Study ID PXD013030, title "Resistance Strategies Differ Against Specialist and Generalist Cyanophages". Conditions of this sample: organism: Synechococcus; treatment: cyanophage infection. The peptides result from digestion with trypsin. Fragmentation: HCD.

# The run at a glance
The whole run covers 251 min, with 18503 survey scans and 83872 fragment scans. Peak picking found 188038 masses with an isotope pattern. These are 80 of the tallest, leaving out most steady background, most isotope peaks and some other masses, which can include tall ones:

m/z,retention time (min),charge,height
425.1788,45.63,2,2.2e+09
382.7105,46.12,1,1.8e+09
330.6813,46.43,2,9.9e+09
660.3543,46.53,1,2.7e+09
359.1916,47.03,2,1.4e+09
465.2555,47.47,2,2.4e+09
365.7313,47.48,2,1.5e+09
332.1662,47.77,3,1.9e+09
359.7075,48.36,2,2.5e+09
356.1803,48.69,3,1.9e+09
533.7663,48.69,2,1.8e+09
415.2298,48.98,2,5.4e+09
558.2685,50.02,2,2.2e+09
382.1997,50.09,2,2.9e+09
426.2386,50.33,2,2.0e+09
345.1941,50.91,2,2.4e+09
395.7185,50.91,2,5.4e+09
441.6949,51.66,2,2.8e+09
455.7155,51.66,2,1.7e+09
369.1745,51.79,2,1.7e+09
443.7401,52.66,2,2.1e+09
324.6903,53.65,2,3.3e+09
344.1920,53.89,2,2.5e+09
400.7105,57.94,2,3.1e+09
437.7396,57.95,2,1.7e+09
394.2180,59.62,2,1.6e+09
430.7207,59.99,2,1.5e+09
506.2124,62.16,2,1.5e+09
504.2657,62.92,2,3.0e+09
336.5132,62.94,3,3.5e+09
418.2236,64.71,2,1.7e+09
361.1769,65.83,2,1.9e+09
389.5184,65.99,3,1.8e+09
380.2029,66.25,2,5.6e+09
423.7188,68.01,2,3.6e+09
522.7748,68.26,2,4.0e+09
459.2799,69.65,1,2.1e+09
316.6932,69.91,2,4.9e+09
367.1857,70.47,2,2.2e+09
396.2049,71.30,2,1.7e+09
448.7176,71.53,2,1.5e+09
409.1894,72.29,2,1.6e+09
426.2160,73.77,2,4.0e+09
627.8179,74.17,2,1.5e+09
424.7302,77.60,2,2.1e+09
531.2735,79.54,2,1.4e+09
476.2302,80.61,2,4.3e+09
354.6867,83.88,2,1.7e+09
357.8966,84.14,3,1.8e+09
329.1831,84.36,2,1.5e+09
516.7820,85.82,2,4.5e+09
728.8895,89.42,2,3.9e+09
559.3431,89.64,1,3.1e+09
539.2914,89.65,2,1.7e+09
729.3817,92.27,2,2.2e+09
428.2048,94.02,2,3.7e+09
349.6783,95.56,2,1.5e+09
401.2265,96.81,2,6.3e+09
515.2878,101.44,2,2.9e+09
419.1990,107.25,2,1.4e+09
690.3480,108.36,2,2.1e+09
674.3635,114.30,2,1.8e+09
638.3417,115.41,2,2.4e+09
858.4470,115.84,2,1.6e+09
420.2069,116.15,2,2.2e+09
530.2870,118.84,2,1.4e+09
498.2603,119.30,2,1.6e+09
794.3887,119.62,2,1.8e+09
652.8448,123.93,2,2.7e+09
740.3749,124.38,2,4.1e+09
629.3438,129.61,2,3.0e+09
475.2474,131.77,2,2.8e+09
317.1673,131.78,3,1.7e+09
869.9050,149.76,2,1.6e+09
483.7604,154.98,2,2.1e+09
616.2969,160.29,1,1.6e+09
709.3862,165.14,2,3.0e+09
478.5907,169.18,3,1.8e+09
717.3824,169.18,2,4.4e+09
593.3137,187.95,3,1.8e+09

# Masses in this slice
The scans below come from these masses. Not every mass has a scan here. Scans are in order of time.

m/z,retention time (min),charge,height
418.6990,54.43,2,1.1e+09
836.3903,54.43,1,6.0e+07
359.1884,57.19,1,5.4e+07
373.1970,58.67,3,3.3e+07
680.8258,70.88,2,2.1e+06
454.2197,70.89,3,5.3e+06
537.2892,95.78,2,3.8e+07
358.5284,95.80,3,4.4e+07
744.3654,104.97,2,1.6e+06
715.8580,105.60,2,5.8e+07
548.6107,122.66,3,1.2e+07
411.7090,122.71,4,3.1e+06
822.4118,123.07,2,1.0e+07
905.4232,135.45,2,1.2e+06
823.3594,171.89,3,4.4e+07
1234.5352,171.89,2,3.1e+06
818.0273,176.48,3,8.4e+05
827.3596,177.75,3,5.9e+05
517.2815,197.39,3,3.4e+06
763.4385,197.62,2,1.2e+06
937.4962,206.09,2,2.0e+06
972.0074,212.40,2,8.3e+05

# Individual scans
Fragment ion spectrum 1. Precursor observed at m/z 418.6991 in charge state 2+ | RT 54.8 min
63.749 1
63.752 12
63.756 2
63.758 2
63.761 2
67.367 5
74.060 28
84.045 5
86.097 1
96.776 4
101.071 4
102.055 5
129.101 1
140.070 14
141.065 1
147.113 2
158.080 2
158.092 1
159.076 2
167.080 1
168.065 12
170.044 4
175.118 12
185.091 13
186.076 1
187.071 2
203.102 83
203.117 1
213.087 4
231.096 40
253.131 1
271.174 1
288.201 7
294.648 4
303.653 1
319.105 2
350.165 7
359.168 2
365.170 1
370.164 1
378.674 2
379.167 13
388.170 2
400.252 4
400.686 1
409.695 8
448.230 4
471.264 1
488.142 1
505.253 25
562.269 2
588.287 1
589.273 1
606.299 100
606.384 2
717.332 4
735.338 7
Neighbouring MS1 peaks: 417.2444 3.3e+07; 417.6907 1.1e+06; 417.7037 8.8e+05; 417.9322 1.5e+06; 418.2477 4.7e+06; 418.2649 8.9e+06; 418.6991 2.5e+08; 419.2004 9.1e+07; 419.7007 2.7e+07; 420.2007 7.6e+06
Sequence: TETGC(+57.02)LR
Confidence: firm, 99%
Runners-up: none
Peak labels:
y5+ 606.299
a2+ 203.102
b2+ 231.096
a1+ 74.060
y4+ 505.253
y1+ 175.118
precursor-H2O++ 409.695
y2+ 288.201
y6+ 735.338
imm E-H2O 84.045
imm E 102.055
y6-H2O+ 717.332
y3+ 448.230
b2-H2O+ 213.087
y5-H2O++ 294.648
TG internal 159.076
TGC(+57.02) internal 319.105
y6-H2O++ 359.168
y4++ 253.131
TG-H2O internal 141.065
y5-NH3+ 589.273
y2-NH3+ 271.174
imm L/I 86.097
y5-H2O+ 588.287
y5++ 303.653
y1-NH3+ 158.092

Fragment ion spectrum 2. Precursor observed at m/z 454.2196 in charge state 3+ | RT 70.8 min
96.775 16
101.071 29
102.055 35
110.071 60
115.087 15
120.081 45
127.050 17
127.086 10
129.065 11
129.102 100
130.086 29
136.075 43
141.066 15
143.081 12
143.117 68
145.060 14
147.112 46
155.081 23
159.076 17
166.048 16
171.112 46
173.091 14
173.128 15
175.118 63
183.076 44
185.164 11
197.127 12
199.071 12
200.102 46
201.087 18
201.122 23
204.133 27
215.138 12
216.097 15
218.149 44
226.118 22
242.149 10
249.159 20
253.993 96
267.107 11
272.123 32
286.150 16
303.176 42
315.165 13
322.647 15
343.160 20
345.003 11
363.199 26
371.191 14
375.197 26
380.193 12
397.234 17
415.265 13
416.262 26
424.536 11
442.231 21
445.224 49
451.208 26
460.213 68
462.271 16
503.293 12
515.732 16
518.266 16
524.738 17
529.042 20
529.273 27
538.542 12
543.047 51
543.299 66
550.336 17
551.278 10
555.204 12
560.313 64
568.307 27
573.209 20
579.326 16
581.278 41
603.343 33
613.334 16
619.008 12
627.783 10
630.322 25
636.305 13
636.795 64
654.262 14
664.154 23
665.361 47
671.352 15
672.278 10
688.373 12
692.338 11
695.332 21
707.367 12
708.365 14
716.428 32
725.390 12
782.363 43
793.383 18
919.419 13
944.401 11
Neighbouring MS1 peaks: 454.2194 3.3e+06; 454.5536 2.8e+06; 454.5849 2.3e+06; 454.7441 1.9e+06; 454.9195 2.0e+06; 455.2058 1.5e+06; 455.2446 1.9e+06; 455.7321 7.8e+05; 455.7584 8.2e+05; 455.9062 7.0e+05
Sequence: AQLEHSGSGFEAK
Confidence: firm, 99%
Runners-up: none
Peak labels:
y1-H2O+ 129.102
y9++ 460.213
y12-NH3++ 636.795
imm H 110.071
b2+ 200.102
y1+ 147.112
imm F 120.081
y2+ 218.149
b2-NH3+ 183.076
y8+ 782.363
y11++ 581.278
imm E 102.055
imm Q 101.071
y1-NH3+ 130.086
y9-H2O++ 451.208
y2-NH3+ 201.122
b4+ 442.231
y7+ 695.332
y10++ 524.738
y10-H2O++ 515.732
QLE internal 371.191
y12-H2O++ 636.305
y9+ 919.419
LEH internal 380.193
y5+ 551.278

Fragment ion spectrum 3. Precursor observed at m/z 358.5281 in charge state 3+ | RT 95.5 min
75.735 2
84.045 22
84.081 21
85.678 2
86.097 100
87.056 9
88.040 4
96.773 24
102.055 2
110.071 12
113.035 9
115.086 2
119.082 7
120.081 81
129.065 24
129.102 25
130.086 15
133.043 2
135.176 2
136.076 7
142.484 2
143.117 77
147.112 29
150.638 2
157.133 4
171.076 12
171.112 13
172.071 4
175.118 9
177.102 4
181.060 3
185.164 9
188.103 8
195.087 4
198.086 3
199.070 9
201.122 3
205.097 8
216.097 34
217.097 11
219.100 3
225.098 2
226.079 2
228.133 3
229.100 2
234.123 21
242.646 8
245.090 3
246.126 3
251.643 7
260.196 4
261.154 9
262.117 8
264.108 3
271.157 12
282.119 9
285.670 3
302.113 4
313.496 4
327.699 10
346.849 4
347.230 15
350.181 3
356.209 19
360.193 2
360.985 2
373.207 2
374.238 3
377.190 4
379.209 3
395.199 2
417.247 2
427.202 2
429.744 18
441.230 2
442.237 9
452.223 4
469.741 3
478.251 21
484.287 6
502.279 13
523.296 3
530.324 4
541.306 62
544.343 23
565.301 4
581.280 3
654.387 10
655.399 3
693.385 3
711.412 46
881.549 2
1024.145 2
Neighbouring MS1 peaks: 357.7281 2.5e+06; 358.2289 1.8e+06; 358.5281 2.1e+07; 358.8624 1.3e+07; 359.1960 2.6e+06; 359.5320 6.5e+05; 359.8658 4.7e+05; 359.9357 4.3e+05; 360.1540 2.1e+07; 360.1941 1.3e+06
Sequence: TNFGIGHSIK
Confidence: firm, 99%
Runners-up: none
Peak labels:
imm L/I 86.097
imm F 120.081
GI-CO internal 143.117
y5+ 541.306
y7+ 711.412
b2+ 216.097
y1+ 147.112
y1-H2O+ 129.102
NF-CO internal 234.123
y9-NH3++ 478.251
imm K-NH3 84.081
y7++ 356.209
y8++ 429.744
y1-NH3+ 130.086
y3+ 347.230
GI internal 171.112
imm H 110.071
y5++ 271.157
y6+ 654.387
y6++ 327.699
b2-NH3+ 199.070
imm N 87.056
GHS internal 282.119
a2+ 188.103
FG internal 205.097
NF internal 262.117
y4++ 242.646
y4+ 484.287
y2+ 260.196
FG-CO internal 177.102
GH internal 195.087
GHS-H2O internal 264.108
y5-H2O+ 523.296
b2-H2O+ 198.086
GIG internal 228.133
SI internal 201.122
IGHS internal 395.199
HS internal 225.098

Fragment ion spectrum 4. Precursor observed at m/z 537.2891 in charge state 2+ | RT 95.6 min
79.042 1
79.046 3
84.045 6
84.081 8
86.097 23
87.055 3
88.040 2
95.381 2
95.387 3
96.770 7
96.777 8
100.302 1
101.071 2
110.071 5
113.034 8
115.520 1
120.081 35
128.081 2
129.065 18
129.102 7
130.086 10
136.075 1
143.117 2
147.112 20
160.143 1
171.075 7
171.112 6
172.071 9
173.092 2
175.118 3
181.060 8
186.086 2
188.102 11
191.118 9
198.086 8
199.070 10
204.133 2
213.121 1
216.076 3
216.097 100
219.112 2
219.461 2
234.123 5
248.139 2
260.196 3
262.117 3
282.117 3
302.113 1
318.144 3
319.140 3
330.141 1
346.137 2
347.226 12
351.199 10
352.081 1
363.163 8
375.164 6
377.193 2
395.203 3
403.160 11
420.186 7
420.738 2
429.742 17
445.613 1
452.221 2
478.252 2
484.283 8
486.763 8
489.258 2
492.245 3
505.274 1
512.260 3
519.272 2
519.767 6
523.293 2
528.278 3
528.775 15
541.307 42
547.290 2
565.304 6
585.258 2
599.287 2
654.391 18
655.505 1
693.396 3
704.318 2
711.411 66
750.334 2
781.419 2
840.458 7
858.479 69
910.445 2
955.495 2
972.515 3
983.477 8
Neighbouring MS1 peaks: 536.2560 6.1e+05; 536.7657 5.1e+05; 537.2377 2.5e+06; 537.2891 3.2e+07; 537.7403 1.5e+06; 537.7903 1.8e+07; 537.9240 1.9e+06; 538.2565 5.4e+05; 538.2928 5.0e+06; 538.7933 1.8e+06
The same neutral mass as scan 3, in a different charge state and at about the same time. The peaks in common include scan 3's y1+, y2+, y3+, y4+, y5+, y6+, y7+ and y8++.
Sequence: TNFGIGHSIK
Confidence: firm, 99%
Runners-up: none
Peak labels:
b2+ 216.097
y8+ 858.479
y7+ 711.411
y5+ 541.307
imm F 120.081
imm L/I 86.097
y1+ 147.112
y6+ 654.391
y8++ 429.742
precursor-NH3++ 528.775
y3+ 347.226
b4-NH3+ 403.160
a2+ 188.102
b2-NH3+ 199.070
y1-NH3+ 130.086
imm K-NH3 84.081
y4+ 484.283
y9++ 486.763
b2-H2O+ 198.086
b3+ 363.163
y1-H2O+ 129.102
y8-H2O+ 840.458
b4+ 420.186
GI internal 171.112
NF-CO internal 234.123
imm H 110.071
y2+ 260.196
NFG internal 319.140
GHS internal 282.117
y7-H2O+ 693.396
NF internal 262.117
IGHS internal 395.203
y9+ 972.515
precursor-H2O++ 528.278
imm N 87.055
GI-CO internal 143.117
b9-NH3+ 910.445
y9-NH3+ 955.495
y5-H2O+ 523.293
y9-NH3++ 478.252
y8-H2O++ 420.738
b3-NH3+ 346.137

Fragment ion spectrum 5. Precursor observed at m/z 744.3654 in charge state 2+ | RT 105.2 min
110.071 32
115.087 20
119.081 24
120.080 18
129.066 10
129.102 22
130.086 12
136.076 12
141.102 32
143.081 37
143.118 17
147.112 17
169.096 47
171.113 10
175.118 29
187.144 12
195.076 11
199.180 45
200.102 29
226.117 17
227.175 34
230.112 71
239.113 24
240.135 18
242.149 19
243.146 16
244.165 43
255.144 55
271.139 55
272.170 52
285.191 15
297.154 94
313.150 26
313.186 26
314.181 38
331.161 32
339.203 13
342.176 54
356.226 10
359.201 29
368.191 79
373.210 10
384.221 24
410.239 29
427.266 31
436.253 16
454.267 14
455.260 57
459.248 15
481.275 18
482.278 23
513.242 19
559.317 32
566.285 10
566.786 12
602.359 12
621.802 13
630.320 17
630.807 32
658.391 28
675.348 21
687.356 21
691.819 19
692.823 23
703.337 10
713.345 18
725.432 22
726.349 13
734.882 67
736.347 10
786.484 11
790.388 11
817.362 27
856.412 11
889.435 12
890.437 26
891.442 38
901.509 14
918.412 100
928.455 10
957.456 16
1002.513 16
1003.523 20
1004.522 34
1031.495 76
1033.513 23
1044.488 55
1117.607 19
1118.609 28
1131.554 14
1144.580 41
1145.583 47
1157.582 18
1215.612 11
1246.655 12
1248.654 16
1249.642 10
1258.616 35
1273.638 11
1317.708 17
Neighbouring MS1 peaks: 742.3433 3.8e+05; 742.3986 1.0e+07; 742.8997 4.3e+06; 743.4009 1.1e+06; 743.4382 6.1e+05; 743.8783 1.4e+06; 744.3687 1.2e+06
Sequence: TQTISTETIH(+57.02)ATAG
Confidence: tentative, 40%
Runners-up: another sequence or form [tentative, 60%]
Peak labels:
b2+ 230.112
y10+ 1044.488
y12+ 1258.616
b3+ 331.161
imm H 110.071
b3-H2O+ 313.150
y5+ 513.242
y11+ 1157.582
y9+ 957.456
y8+ 856.412
y2-H2O+ 129.066

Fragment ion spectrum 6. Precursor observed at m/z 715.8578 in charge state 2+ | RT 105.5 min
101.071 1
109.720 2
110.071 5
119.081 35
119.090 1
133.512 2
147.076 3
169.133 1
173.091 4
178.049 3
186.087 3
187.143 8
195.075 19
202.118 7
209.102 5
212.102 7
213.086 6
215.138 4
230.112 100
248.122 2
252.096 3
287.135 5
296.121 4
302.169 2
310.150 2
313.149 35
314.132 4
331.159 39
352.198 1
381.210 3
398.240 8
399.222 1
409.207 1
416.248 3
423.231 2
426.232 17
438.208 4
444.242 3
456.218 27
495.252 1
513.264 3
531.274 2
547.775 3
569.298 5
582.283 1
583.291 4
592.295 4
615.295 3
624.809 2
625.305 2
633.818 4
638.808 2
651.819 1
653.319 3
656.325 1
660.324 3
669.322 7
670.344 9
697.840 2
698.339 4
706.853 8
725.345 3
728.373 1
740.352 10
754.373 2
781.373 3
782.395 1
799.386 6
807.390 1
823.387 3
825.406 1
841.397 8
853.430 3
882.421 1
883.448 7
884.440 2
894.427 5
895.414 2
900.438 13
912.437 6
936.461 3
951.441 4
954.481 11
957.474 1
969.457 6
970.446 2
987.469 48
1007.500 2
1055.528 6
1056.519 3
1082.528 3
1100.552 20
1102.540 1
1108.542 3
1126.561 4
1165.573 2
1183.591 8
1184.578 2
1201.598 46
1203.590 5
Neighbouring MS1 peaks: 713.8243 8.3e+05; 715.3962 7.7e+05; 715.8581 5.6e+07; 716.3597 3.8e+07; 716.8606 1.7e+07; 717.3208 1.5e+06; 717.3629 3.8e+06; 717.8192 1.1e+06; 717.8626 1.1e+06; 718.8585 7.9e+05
Sequence: TQTISTETIHATAG
Confidence: firm, 99%
Runners-up: none
Peak labels:
b2+ 230.112
y10+ 987.469
y12+ 1201.598
b3+ 331.159
b3-H2O+ 313.149
y5+ 456.218
y11+ 1100.552
b4-H2O+ 426.232
y9+ 900.438
y7+ 670.344
b11+ 1183.591
precursor-H2O++ 706.853
TI-CO internal 187.143
b2-H2O+ 212.102
a2+ 202.118
y8+ 799.386
b2-NH3+ 213.086
y10-H2O+ 969.457
y6+ 569.298
imm H 110.071
HA internal 209.102
b11-H2O++ 583.291
b12-H2O++ 633.818
b3-NH3+ 314.132
y5-H2O+ 438.208
b11++ 592.295
TI internal 215.138
AT internal 173.091
b4+ 444.242
b5-H2O+ 513.264
a4+ 416.248
y11-H2O+ 1082.528
b10-H2O++ 547.775
b6-NH3+ 615.295
y2+ 147.076
y8-H2O+ 781.373
y3+ 248.122
HAT internal 310.150
TIS internal 302.169
b5+ 531.274
b11-H2O+ 1165.573
TIHA internal 423.231
imm Q 101.071
y13-H2O++ 656.325
y9-H2O+ 882.421
b9-H2O+ 957.474
TIH internal 352.198

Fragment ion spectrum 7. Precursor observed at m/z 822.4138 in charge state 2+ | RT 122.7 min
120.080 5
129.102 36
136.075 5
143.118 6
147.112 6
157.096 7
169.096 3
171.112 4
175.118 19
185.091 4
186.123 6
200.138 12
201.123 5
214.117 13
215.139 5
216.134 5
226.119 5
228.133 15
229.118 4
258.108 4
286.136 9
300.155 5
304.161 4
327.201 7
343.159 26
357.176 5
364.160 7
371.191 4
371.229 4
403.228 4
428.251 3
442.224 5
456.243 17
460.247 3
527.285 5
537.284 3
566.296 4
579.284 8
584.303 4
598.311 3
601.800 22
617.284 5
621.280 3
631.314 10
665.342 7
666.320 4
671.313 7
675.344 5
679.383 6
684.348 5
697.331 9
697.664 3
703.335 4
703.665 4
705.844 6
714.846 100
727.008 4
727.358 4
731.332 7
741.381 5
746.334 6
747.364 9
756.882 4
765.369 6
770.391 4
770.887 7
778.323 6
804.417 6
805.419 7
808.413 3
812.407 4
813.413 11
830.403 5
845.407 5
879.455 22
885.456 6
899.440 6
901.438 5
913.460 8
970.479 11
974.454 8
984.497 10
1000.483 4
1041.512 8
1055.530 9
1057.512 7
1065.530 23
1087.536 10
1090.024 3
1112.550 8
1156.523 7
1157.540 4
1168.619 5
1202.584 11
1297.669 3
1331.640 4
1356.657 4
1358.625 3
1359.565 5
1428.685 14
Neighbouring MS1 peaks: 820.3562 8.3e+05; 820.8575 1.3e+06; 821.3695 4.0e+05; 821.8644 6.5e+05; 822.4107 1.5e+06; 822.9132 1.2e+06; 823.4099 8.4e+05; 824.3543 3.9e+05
Sequence: SKPEHWAEIYVER
Confidence: firm, 99%
Runners-up: none
Peak labels:
y11++ 714.846
y8+ 1065.530
y9++ 601.800
y7+ 879.455
y1+ 175.118
y11+ 1428.685
y9+ 1202.584
precursor-H2O++ 813.413
b6-H2O+ 747.364
b5+ 579.284
PEH internal 364.160
y12-NH3++ M+1 770.887
b6+ 765.369
y11-H2O++ 705.844
y5+ 679.383
b4+ 442.224
imm Y 136.075
b2+ 216.134
y10++ 666.320
y2+ 304.161
y4+ 566.296
y10+ 1331.640
y12-NH3++ 770.391
y3+ 403.228
y6+ 808.413
PEHWA internal 621.280

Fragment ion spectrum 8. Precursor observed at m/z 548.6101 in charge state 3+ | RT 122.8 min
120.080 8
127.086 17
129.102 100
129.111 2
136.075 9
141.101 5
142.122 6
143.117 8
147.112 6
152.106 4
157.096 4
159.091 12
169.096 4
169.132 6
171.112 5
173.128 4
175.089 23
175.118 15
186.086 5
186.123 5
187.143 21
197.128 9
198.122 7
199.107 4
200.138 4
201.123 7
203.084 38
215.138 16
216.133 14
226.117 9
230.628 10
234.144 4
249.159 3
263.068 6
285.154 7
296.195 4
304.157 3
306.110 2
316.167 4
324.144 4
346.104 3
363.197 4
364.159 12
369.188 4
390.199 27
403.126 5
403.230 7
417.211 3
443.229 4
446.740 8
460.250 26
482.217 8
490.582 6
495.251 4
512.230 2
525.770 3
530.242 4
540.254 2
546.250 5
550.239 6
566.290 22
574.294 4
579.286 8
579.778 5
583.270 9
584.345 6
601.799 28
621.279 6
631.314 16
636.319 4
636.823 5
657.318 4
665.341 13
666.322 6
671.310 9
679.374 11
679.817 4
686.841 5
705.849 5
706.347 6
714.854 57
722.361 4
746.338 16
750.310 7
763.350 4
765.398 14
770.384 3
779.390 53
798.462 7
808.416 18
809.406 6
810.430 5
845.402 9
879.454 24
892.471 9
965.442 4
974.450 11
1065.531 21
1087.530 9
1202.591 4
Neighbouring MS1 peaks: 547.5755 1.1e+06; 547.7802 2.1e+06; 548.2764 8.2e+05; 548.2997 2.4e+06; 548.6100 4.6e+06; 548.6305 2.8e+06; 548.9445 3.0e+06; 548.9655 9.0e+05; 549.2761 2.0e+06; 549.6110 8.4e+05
Same neutral mass as scan 7, at another charge and at about the same time. Recurring here: that scan's y4+, y5+, y6+, y7+, y8+, y9+, y9++ and y10++.
Sequence: SKPEHWAEIYVER
Confidence: firm, 99%
Runners-up: none
Peak labels:
y9++ 601.799
y7+ 879.454
y4+ 566.290
y8+ 1065.531
y6+ 808.416
y1+ 175.118
b2+ 216.133
imm W 159.091
PEH internal 364.159
y5+ 679.374
imm Y 136.075
b5+ 579.286
y3+ 403.230
b2-H2O+ 198.122
PEHW internal 550.239
PEHWA internal 621.279
y10++ 666.322
b2-NH3+ 199.107
b8+ 965.442
y10-H2O++ 657.318
y9+ 1202.591
b3++ 157.096
y12-NH3++ 770.384
y2+ 304.157

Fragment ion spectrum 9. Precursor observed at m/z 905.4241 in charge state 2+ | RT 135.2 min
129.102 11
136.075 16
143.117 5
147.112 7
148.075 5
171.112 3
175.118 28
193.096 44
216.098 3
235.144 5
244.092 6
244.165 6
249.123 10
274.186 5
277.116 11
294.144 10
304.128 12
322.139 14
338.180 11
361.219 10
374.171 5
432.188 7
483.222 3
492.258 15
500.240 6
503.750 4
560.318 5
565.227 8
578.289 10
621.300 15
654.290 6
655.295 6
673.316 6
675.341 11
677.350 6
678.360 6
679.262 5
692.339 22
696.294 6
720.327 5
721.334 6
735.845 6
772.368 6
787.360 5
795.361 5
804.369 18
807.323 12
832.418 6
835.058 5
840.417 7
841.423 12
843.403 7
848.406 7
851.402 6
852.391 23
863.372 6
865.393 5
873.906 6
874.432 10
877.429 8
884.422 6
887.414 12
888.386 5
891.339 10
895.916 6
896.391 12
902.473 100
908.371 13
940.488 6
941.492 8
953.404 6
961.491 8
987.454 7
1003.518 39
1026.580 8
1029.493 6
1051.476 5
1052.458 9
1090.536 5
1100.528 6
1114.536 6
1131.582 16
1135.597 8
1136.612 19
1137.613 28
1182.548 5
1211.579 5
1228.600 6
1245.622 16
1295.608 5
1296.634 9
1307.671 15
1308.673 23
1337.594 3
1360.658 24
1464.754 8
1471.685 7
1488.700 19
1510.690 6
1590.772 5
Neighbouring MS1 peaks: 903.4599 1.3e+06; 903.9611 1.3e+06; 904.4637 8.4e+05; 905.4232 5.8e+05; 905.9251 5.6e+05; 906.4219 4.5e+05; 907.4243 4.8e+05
Sequence: (+57.02)-YTQDNQTPIAEMSVR
Confidence: fair, 70%
Runners-up: another sequence or form [speculative, 30%]
Peak labels:
y8+ 902.473
a1+ 193.096
y9+ 1003.518
y1+ 175.118
y12+ 1360.658
y6+ 692.339
y13+ 1488.700
y11+ 1245.622
y10+ 1131.582
imm Y 136.075
y4+ 492.258
y5+ 621.300
b2+ 322.139
b7+ 908.371
b2-H2O+ 304.128
b6+ 807.323
y3+ 361.219
b7-NH3+ 891.339
a2+ 294.144
b4+ 565.227
b3-H2O+ 432.188
y13-NH3+ 1471.685
QD internal 244.092
y11-NH3+ 1228.600
y13-H2O++ 735.845
b5+ 679.262
y2+ 274.186
QD-CO internal 216.098

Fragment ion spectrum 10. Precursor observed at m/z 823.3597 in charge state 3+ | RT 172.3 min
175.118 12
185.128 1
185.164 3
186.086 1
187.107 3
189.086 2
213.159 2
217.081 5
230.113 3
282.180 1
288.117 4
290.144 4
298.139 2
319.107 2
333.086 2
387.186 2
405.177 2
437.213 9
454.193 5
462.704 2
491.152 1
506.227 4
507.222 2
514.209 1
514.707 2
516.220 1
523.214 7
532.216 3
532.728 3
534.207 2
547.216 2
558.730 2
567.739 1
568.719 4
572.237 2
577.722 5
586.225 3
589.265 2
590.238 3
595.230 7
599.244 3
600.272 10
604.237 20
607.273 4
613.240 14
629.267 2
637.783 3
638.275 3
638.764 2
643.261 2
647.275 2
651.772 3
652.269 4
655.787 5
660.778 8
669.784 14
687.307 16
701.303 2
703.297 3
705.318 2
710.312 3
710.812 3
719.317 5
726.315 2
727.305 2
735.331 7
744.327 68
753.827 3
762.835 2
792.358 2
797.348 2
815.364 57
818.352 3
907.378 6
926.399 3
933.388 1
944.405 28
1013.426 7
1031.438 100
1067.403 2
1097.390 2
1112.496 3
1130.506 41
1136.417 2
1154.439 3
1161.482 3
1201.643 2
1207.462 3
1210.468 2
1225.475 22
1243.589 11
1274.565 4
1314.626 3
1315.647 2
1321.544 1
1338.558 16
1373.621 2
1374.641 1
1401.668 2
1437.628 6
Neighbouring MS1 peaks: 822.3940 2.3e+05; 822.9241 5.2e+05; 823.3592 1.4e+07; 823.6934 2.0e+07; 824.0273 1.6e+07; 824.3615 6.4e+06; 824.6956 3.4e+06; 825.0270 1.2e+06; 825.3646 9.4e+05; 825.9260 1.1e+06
Sequence: KM(+15.99)ETTQGDC(+57.02)SALVSEAGSYFDR
Confidence: firm, 99%
Runners-up: none
Peak labels:
y9+ 1031.438
y6+ 744.327
y7+ 815.364
y10+ 1130.506
y8+ 944.405
b11+ 1225.475
b11-H2O++ 604.237
y5+ 687.307
b12+ 1338.558
b12++ 669.784
b11++ 613.240
y1+ 175.118
y11+ 1243.589
y4+ 600.272
y3+ 437.213
b12-H2O++ 660.778
b6+ 735.331
y9-H2O+ 1013.426
b8+ 907.378
b13+ 1437.628
SE internal 217.081
b13++ 719.317
b8++ 454.193
b10++ 577.722
y2+ 290.144
b4+ 506.227
b10-H2O++ 568.719
b5+ 607.273
b12-CH4SO+ 1274.565
SEA internal 288.117
LV-CO internal 185.164
y21-H2O++ 1161.482
b14-H2O++ 753.827
y8-H2O+ 926.399
b13-H2O++ M+1 710.812
b13-H2O++ 710.312
y12+ 1314.626
b11-H2O+ 1207.462
y10-H2O+ 1112.496
b15-H2O++ 818.352
b10+ 1154.439
VS internal 187.107
TQ internal 230.113
b5-H2O+ 589.265
b14++ 762.835
b9+ 1067.403
y13+ 1401.668
SE-CO internal 189.086
y6-H2O+ 726.315
b9++ 534.207
b3+ 405.177
y9-H2O++ 507.222
VSEA internal 387.186
LV internal 213.159
b13-CH4SO+ 1373.621
GDC(+57.02) internal 333.086
C(+57.02)SA internal 319.107
y6-NH3+ 727.305
b7+ 792.358
y7-H2O+ 797.348
y9++ 516.220
QG internal 186.086
AL internal 185.128
b12-NH3+ 1321.544

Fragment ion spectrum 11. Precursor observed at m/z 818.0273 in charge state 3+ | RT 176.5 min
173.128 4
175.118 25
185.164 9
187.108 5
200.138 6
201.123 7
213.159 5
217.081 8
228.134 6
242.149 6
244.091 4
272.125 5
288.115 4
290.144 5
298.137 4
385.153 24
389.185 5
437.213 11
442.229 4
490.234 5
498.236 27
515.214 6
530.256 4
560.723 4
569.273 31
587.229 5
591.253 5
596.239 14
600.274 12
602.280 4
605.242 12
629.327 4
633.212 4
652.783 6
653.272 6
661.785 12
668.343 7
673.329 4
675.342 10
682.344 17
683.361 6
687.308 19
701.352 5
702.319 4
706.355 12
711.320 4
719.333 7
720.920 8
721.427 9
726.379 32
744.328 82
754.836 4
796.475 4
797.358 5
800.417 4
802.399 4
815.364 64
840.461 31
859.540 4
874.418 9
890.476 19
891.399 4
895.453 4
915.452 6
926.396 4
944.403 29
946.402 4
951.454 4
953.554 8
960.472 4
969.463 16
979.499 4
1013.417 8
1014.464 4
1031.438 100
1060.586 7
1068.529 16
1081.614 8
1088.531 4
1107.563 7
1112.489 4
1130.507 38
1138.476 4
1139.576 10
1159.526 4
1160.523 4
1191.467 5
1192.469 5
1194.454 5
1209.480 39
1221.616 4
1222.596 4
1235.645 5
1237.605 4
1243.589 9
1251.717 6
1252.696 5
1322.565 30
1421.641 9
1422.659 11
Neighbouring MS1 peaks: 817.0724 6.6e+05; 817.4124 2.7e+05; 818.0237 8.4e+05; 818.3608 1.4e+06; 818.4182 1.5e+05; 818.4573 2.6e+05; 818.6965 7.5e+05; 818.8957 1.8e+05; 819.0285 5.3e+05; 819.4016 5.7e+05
Relative to scan 10, the neutral mass is about 16.00 Da lighter. Shared peaks include that scan's y4+, y5+, y6+, y7+, y8+, y9+, y10+ and y11+. Shifted by that mass, divided by the ion's charge: that scan's b3+ to 389.185, b4+ to 490.234, b6+ to 719.333, b11+ to 1209.480, b11++ to 605.242.
Sequence: KMETTQGDC(+57.02)SALVSEAGSYFDR
Confidence: firm, 99%
Runners-up: none
Peak labels:
y9+ 1031.438
y6+ 744.328
y7+ 815.364
b11+ 1209.480
y10+ 1130.507
b12+ 1322.565
y8+ 944.403
y1+ 175.118
y5+ 687.308
b11-H2O++ 596.239
b11++ 605.242
y4+ 600.274
b12++ 661.785
y3+ 437.213
y11+ 1243.589
LV-CO internal 185.164
b13+ 1421.641
SE internal 217.081
y9-H2O+ 1013.417
b6+ 719.333
b12-NH3++ 653.272
b12-H2O++ 652.783
y2+ 290.144
b11-NH3+ 1192.469
b11-H2O+ 1191.467
LV internal 213.159
b4+ 490.234
b3+ 389.185
VS internal 187.108
y7-H2O+ 797.358
b14++ 754.836
b10-H2O++ 560.723
y8-H2O+ 926.396
b13++ 711.320
y10-H2O+ 1112.489

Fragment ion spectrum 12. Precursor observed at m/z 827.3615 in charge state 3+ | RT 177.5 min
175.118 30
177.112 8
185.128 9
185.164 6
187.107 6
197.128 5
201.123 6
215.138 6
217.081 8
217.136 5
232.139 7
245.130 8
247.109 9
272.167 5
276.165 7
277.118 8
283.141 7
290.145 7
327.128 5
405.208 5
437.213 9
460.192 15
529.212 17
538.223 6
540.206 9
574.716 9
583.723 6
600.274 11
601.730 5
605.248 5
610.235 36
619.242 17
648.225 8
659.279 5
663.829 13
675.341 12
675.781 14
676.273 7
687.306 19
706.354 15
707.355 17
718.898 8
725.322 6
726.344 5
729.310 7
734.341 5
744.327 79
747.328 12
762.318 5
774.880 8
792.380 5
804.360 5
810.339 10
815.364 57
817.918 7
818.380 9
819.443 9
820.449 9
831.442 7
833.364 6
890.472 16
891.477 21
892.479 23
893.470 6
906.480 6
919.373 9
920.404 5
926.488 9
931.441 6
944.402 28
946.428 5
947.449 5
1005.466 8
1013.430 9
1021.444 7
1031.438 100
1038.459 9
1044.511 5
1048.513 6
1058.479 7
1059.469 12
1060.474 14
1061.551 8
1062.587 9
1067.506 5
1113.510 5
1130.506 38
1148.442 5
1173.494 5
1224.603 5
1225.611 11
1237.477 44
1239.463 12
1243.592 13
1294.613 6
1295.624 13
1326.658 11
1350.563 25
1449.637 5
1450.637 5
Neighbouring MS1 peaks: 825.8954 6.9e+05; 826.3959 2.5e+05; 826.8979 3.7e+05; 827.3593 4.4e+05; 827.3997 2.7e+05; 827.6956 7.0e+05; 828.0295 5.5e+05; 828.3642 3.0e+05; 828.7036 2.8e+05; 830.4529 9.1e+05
Sequence: KMETT(+27.99)QGDC(+57.02)SALVSEAGSYFDR
Confidence: tentative, 40%
Runners-up: KMET(+27.99)TQGDC(+57.02)SALVSEAGSYFDR [tentative, 40%]; (+27.99)-KMETTQGDC(+57.02)SALVSEAGSYFDR [speculative, 5%]; another sequence or form [speculative, 15%]
Peak labels (top candidate):
y9+ 1031.438
y6+ 744.327
y7+ 815.364
b11+ 1237.477
y10+ 1130.506
b11-H2O++ 610.235
y1+ 175.118
y8+ 944.402
b12+ 1350.563
y5+ 687.306
b11++ 619.242
b8++ 460.192
b12++ 675.781
y11+ 1243.592
b6+ 747.328
y4+ 600.274
b9++ 540.206
b10-H2O++ 574.716
y3+ 437.213
b8+ 919.373
y9-H2O+ 1013.430
AL internal 185.128
SE internal 217.081
y2+ 290.145
b13++ 725.322
b15++ 833.364
b10++ 583.723
VS internal 187.107
b10-H2O+ 1148.442
b13+ M+1 1450.637
b13+ 1449.637
b7+ 804.360

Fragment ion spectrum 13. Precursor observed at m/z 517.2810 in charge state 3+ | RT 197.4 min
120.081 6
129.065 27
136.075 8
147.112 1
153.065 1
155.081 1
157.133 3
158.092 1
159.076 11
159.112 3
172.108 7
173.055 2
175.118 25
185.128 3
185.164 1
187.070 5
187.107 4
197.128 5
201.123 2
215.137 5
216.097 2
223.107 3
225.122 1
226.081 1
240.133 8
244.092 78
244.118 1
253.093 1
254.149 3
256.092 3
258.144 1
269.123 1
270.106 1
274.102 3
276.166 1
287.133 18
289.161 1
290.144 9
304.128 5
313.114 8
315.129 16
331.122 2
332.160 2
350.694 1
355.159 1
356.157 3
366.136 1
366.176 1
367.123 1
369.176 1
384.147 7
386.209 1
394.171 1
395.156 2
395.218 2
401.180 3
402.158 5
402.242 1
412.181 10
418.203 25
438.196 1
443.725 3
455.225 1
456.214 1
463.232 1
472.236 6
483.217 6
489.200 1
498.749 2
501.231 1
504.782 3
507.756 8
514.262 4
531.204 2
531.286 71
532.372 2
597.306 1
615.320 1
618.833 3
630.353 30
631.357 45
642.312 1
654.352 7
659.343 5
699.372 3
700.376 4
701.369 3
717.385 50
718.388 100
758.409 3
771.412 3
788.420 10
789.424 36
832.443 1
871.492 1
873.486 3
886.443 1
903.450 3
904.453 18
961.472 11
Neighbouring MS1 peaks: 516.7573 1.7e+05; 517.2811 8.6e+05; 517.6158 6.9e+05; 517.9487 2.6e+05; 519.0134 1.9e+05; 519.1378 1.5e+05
Sequence: ELALDHLVQELNR
Confidence: firm, 99%
Runners-up: none
Peak labels:
y4+ 531.286
y1+ 175.118
y11++ 654.352
a2+ 215.137
y5+ 659.343
y4-NH3+ 514.262
y10++ 618.833
y6+ 758.409
y8++ 504.782
b8-H2O+ 873.486
y7+ 871.492
y5-NH3+ 642.312
y2+ 289.161
y3+ 402.242
b2-H2O+ 225.122
y1-NH3+ 158.092

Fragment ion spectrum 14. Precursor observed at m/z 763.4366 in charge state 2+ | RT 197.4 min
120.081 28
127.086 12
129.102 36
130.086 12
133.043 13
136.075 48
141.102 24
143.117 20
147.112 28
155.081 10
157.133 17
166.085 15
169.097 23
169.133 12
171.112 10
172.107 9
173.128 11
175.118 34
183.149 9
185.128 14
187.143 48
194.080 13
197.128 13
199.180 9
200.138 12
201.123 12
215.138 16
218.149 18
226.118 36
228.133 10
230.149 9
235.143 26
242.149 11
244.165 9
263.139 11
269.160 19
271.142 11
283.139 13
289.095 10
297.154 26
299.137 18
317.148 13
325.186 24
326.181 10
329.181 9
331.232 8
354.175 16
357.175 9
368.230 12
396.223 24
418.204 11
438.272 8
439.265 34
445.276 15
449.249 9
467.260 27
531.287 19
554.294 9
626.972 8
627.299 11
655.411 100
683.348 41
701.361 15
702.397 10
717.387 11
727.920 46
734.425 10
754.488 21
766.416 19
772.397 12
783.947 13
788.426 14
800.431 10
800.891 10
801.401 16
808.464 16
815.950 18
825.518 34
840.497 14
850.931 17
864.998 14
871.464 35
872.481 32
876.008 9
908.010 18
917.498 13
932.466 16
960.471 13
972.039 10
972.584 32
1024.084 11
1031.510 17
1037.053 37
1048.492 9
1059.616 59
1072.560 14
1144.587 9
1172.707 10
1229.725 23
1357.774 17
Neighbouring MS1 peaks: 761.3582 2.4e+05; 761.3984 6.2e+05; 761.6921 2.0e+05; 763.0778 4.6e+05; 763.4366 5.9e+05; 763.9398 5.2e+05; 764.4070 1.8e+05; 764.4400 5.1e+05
Sequence: APGAGLSFAVPINLAK
Confidence: firm, 99%
Runners-up: none
Peak labels:
y6+ 655.411
y10+ 1059.616
y15++ 727.920
b8-H2O+ 683.348
y1-H2O+ 129.102
b3+ 226.118
b10+ 871.464
a6+ 439.265
y8+ 825.518
y9+ 972.584
y1+ 147.112
imm F 120.081
b6+ 467.260
b4+ 297.154
PIN internal 325.186
a2+ 141.102
PGAGL internal 396.223
b2+ 169.097
y12+ 1229.725
a4+ 269.160
y2+ 218.149
y14+ 1357.774
b5+ 354.175
y4+ 445.276
b8+ 701.361
PGAG internal 283.139
y2-NH3+ 201.123
y2-H2O+ 200.138
b9+ 772.397
y1-NH3+ 130.086
AGL internal 242.149
a5+ 326.181
y11+ 1172.707
b7+ 554.294
b6-H2O+ 449.249
AGLS internal 329.181
y3+ 331.232
PINL internal 438.272

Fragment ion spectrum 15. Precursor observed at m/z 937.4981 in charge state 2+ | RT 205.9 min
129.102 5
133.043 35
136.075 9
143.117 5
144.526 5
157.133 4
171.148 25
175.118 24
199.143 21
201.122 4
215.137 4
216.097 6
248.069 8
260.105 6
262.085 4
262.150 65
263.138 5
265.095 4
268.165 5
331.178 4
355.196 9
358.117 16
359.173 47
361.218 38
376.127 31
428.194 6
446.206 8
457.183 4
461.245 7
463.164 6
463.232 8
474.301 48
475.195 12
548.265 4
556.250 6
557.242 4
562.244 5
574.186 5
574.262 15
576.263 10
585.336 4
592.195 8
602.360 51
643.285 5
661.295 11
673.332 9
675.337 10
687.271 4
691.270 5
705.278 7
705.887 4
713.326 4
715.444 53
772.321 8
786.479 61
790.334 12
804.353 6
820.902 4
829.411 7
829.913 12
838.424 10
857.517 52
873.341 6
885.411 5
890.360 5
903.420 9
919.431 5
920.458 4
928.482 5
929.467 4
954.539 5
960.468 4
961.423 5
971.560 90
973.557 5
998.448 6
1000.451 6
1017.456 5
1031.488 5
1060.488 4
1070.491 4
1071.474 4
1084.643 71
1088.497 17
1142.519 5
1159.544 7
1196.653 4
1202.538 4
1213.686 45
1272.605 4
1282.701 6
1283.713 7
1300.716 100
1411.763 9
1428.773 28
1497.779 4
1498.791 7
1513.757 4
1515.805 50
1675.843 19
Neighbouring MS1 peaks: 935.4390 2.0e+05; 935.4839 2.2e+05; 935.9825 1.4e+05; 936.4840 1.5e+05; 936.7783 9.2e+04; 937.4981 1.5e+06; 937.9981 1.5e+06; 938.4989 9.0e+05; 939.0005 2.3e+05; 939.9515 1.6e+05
Sequence: VVC(+57.02)SQSELNAALQLVSR
Confidence: good, 90%
Runners-up: none
Peak labels:
y12+ 1300.716
y9+ 971.560
y10+ 1084.643
y2+ 262.150
y7+ 786.479
y6+ 715.444
y8+ 857.517
y5+ 602.360
y14+ 1515.805
y4+ 474.301
b3+ 359.173
y11+ 1213.686
y3+ 361.218
imm C(cam) 133.043
C(+57.02)SQ internal 376.127
y13+ 1428.773
a2+ 171.148
y1+ 175.118
b2+ 199.143
y15+ 1675.843
b10+ 1088.497
C(+57.02)SQ-H2O internal 358.117
b5+ 574.262
b7+ 790.334
y15-NH3++ 829.913
VC(+57.02)SQ internal 475.195
b6+ 661.295
y15++ 838.424
b8+ 903.420
b4+ 446.206
C(+57.02)S internal 248.069
b7-H2O+ 772.321
b11+ 1159.544
y12-H2O+ M+1 1283.713
y14-NH3+ 1498.791
y15-H2O++ 829.411
VC(+57.02) internal 260.105
y12-H2O+ 1282.701
SQ internal 216.097
b5-H2O+ 556.250
b4-H2O+ 428.194
b6-H2O+ 643.285
b9+ 1017.456
y9-NH3+ 954.539
b8-H2O+ 885.411
precursor-H2O++ 928.482
b11-NH3+ 1142.519
a3+ 331.178
b10-H2O+ 1070.491
y11-NH3+ 1196.653
b5-NH3+ 557.242
y13-H2O++ 705.887
b10-NH3+ 1071.474
b14+ 1513.757
y5-NH3+ 585.336

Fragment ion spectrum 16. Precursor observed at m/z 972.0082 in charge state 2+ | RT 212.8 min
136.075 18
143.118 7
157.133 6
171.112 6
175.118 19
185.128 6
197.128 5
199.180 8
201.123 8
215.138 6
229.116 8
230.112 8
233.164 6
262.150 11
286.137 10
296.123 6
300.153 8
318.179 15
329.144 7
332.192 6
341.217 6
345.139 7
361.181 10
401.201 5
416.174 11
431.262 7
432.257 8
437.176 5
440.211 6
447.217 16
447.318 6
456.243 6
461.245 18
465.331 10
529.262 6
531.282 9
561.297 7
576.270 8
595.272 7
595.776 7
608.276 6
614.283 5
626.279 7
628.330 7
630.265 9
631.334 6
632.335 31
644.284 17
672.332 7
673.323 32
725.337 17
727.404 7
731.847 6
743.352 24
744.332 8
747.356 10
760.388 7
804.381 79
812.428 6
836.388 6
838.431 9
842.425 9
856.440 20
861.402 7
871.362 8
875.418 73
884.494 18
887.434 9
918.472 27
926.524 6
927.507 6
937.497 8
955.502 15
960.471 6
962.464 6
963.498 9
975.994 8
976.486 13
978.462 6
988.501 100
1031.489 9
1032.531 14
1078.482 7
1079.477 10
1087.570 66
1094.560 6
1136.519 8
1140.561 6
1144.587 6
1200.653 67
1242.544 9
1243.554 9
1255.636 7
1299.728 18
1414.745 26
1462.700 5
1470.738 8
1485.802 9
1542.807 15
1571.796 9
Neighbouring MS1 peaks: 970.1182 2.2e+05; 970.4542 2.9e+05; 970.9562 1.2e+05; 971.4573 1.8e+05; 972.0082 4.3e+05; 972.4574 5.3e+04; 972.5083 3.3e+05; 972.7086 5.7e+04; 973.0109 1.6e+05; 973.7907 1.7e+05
Sequence: LDATGADVLVLAGDAEAVSR
Confidence: firm, 99%
Runners-up: none
Peak labels:
y10+ 988.501
y8+ 804.381
y9+ 875.418
y12+ 1200.653
y11+ 1087.570
y6+ 632.335
y14+ 1414.745
b8+ 743.352
b9+ 856.440
y1+ 175.118
y13+ 1299.728
b7+ 644.284
b8-H2O+ 725.337
b10+ 955.502
y16+ 1542.807
y2+ 262.150
ADV internal 286.137
y7+ 747.356
precursor-NH3++ 963.498
b9-H2O+ 838.431
b10-H2O+ 937.497
b2+ 229.116
y4+ 432.257
a2+ 201.123
b3+ 300.153
ATG internal 230.112
DATG internal 345.139
AV-CO internal 143.118
y5+ 561.297
b7-H2O+ 626.279
b6+ 529.262
a10+ 927.507
LA internal 185.128
VLAG internal 341.217
b5-H2O+ 440.211
LA-CO internal 157.133
AV internal 171.112
b4+ 401.201

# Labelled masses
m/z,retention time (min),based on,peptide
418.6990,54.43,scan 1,TETGC(+57.02)LR
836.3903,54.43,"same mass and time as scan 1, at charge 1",TETGC(+57.02)LR
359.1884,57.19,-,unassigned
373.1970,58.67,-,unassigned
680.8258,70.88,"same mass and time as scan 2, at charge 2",AQLEHSGSGFEAK
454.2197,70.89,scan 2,AQLEHSGSGFEAK
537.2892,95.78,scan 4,TNFGIGHSIK
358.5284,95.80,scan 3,TNFGIGHSIK
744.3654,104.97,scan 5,TQTISTETIH(+57.02)ATAG (only a guess)
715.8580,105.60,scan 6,TQTISTETIHATAG
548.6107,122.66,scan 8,SKPEHWAEIYVER
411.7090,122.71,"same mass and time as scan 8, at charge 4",SKPEHWAEIYVER
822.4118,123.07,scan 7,SKPEHWAEIYVER
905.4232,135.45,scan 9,(+57.02)-YTQDNQTPIAEMSVR (uncertain)
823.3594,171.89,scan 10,KM(+15.99)ETTQGDC(+57.02)SALVSEAGSYFDR
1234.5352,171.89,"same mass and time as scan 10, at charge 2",KM(+15.99)ETTQGDC(+57.02)SALVSEAGSYFDR
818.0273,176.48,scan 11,KMETTQGDC(+57.02)SALVSEAGSYFDR
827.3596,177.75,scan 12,KMETT(+27.99)QGDC(+57.02)SALVSEAGSYFDR (site uncertain)
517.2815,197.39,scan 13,ELALDHLVQELNR
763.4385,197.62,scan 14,APGAGLSFAVPINLAK
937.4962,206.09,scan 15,VVC(+57.02)SQSELNAALQLVSR
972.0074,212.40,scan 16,LDATGADVLVLAGDAEAVSR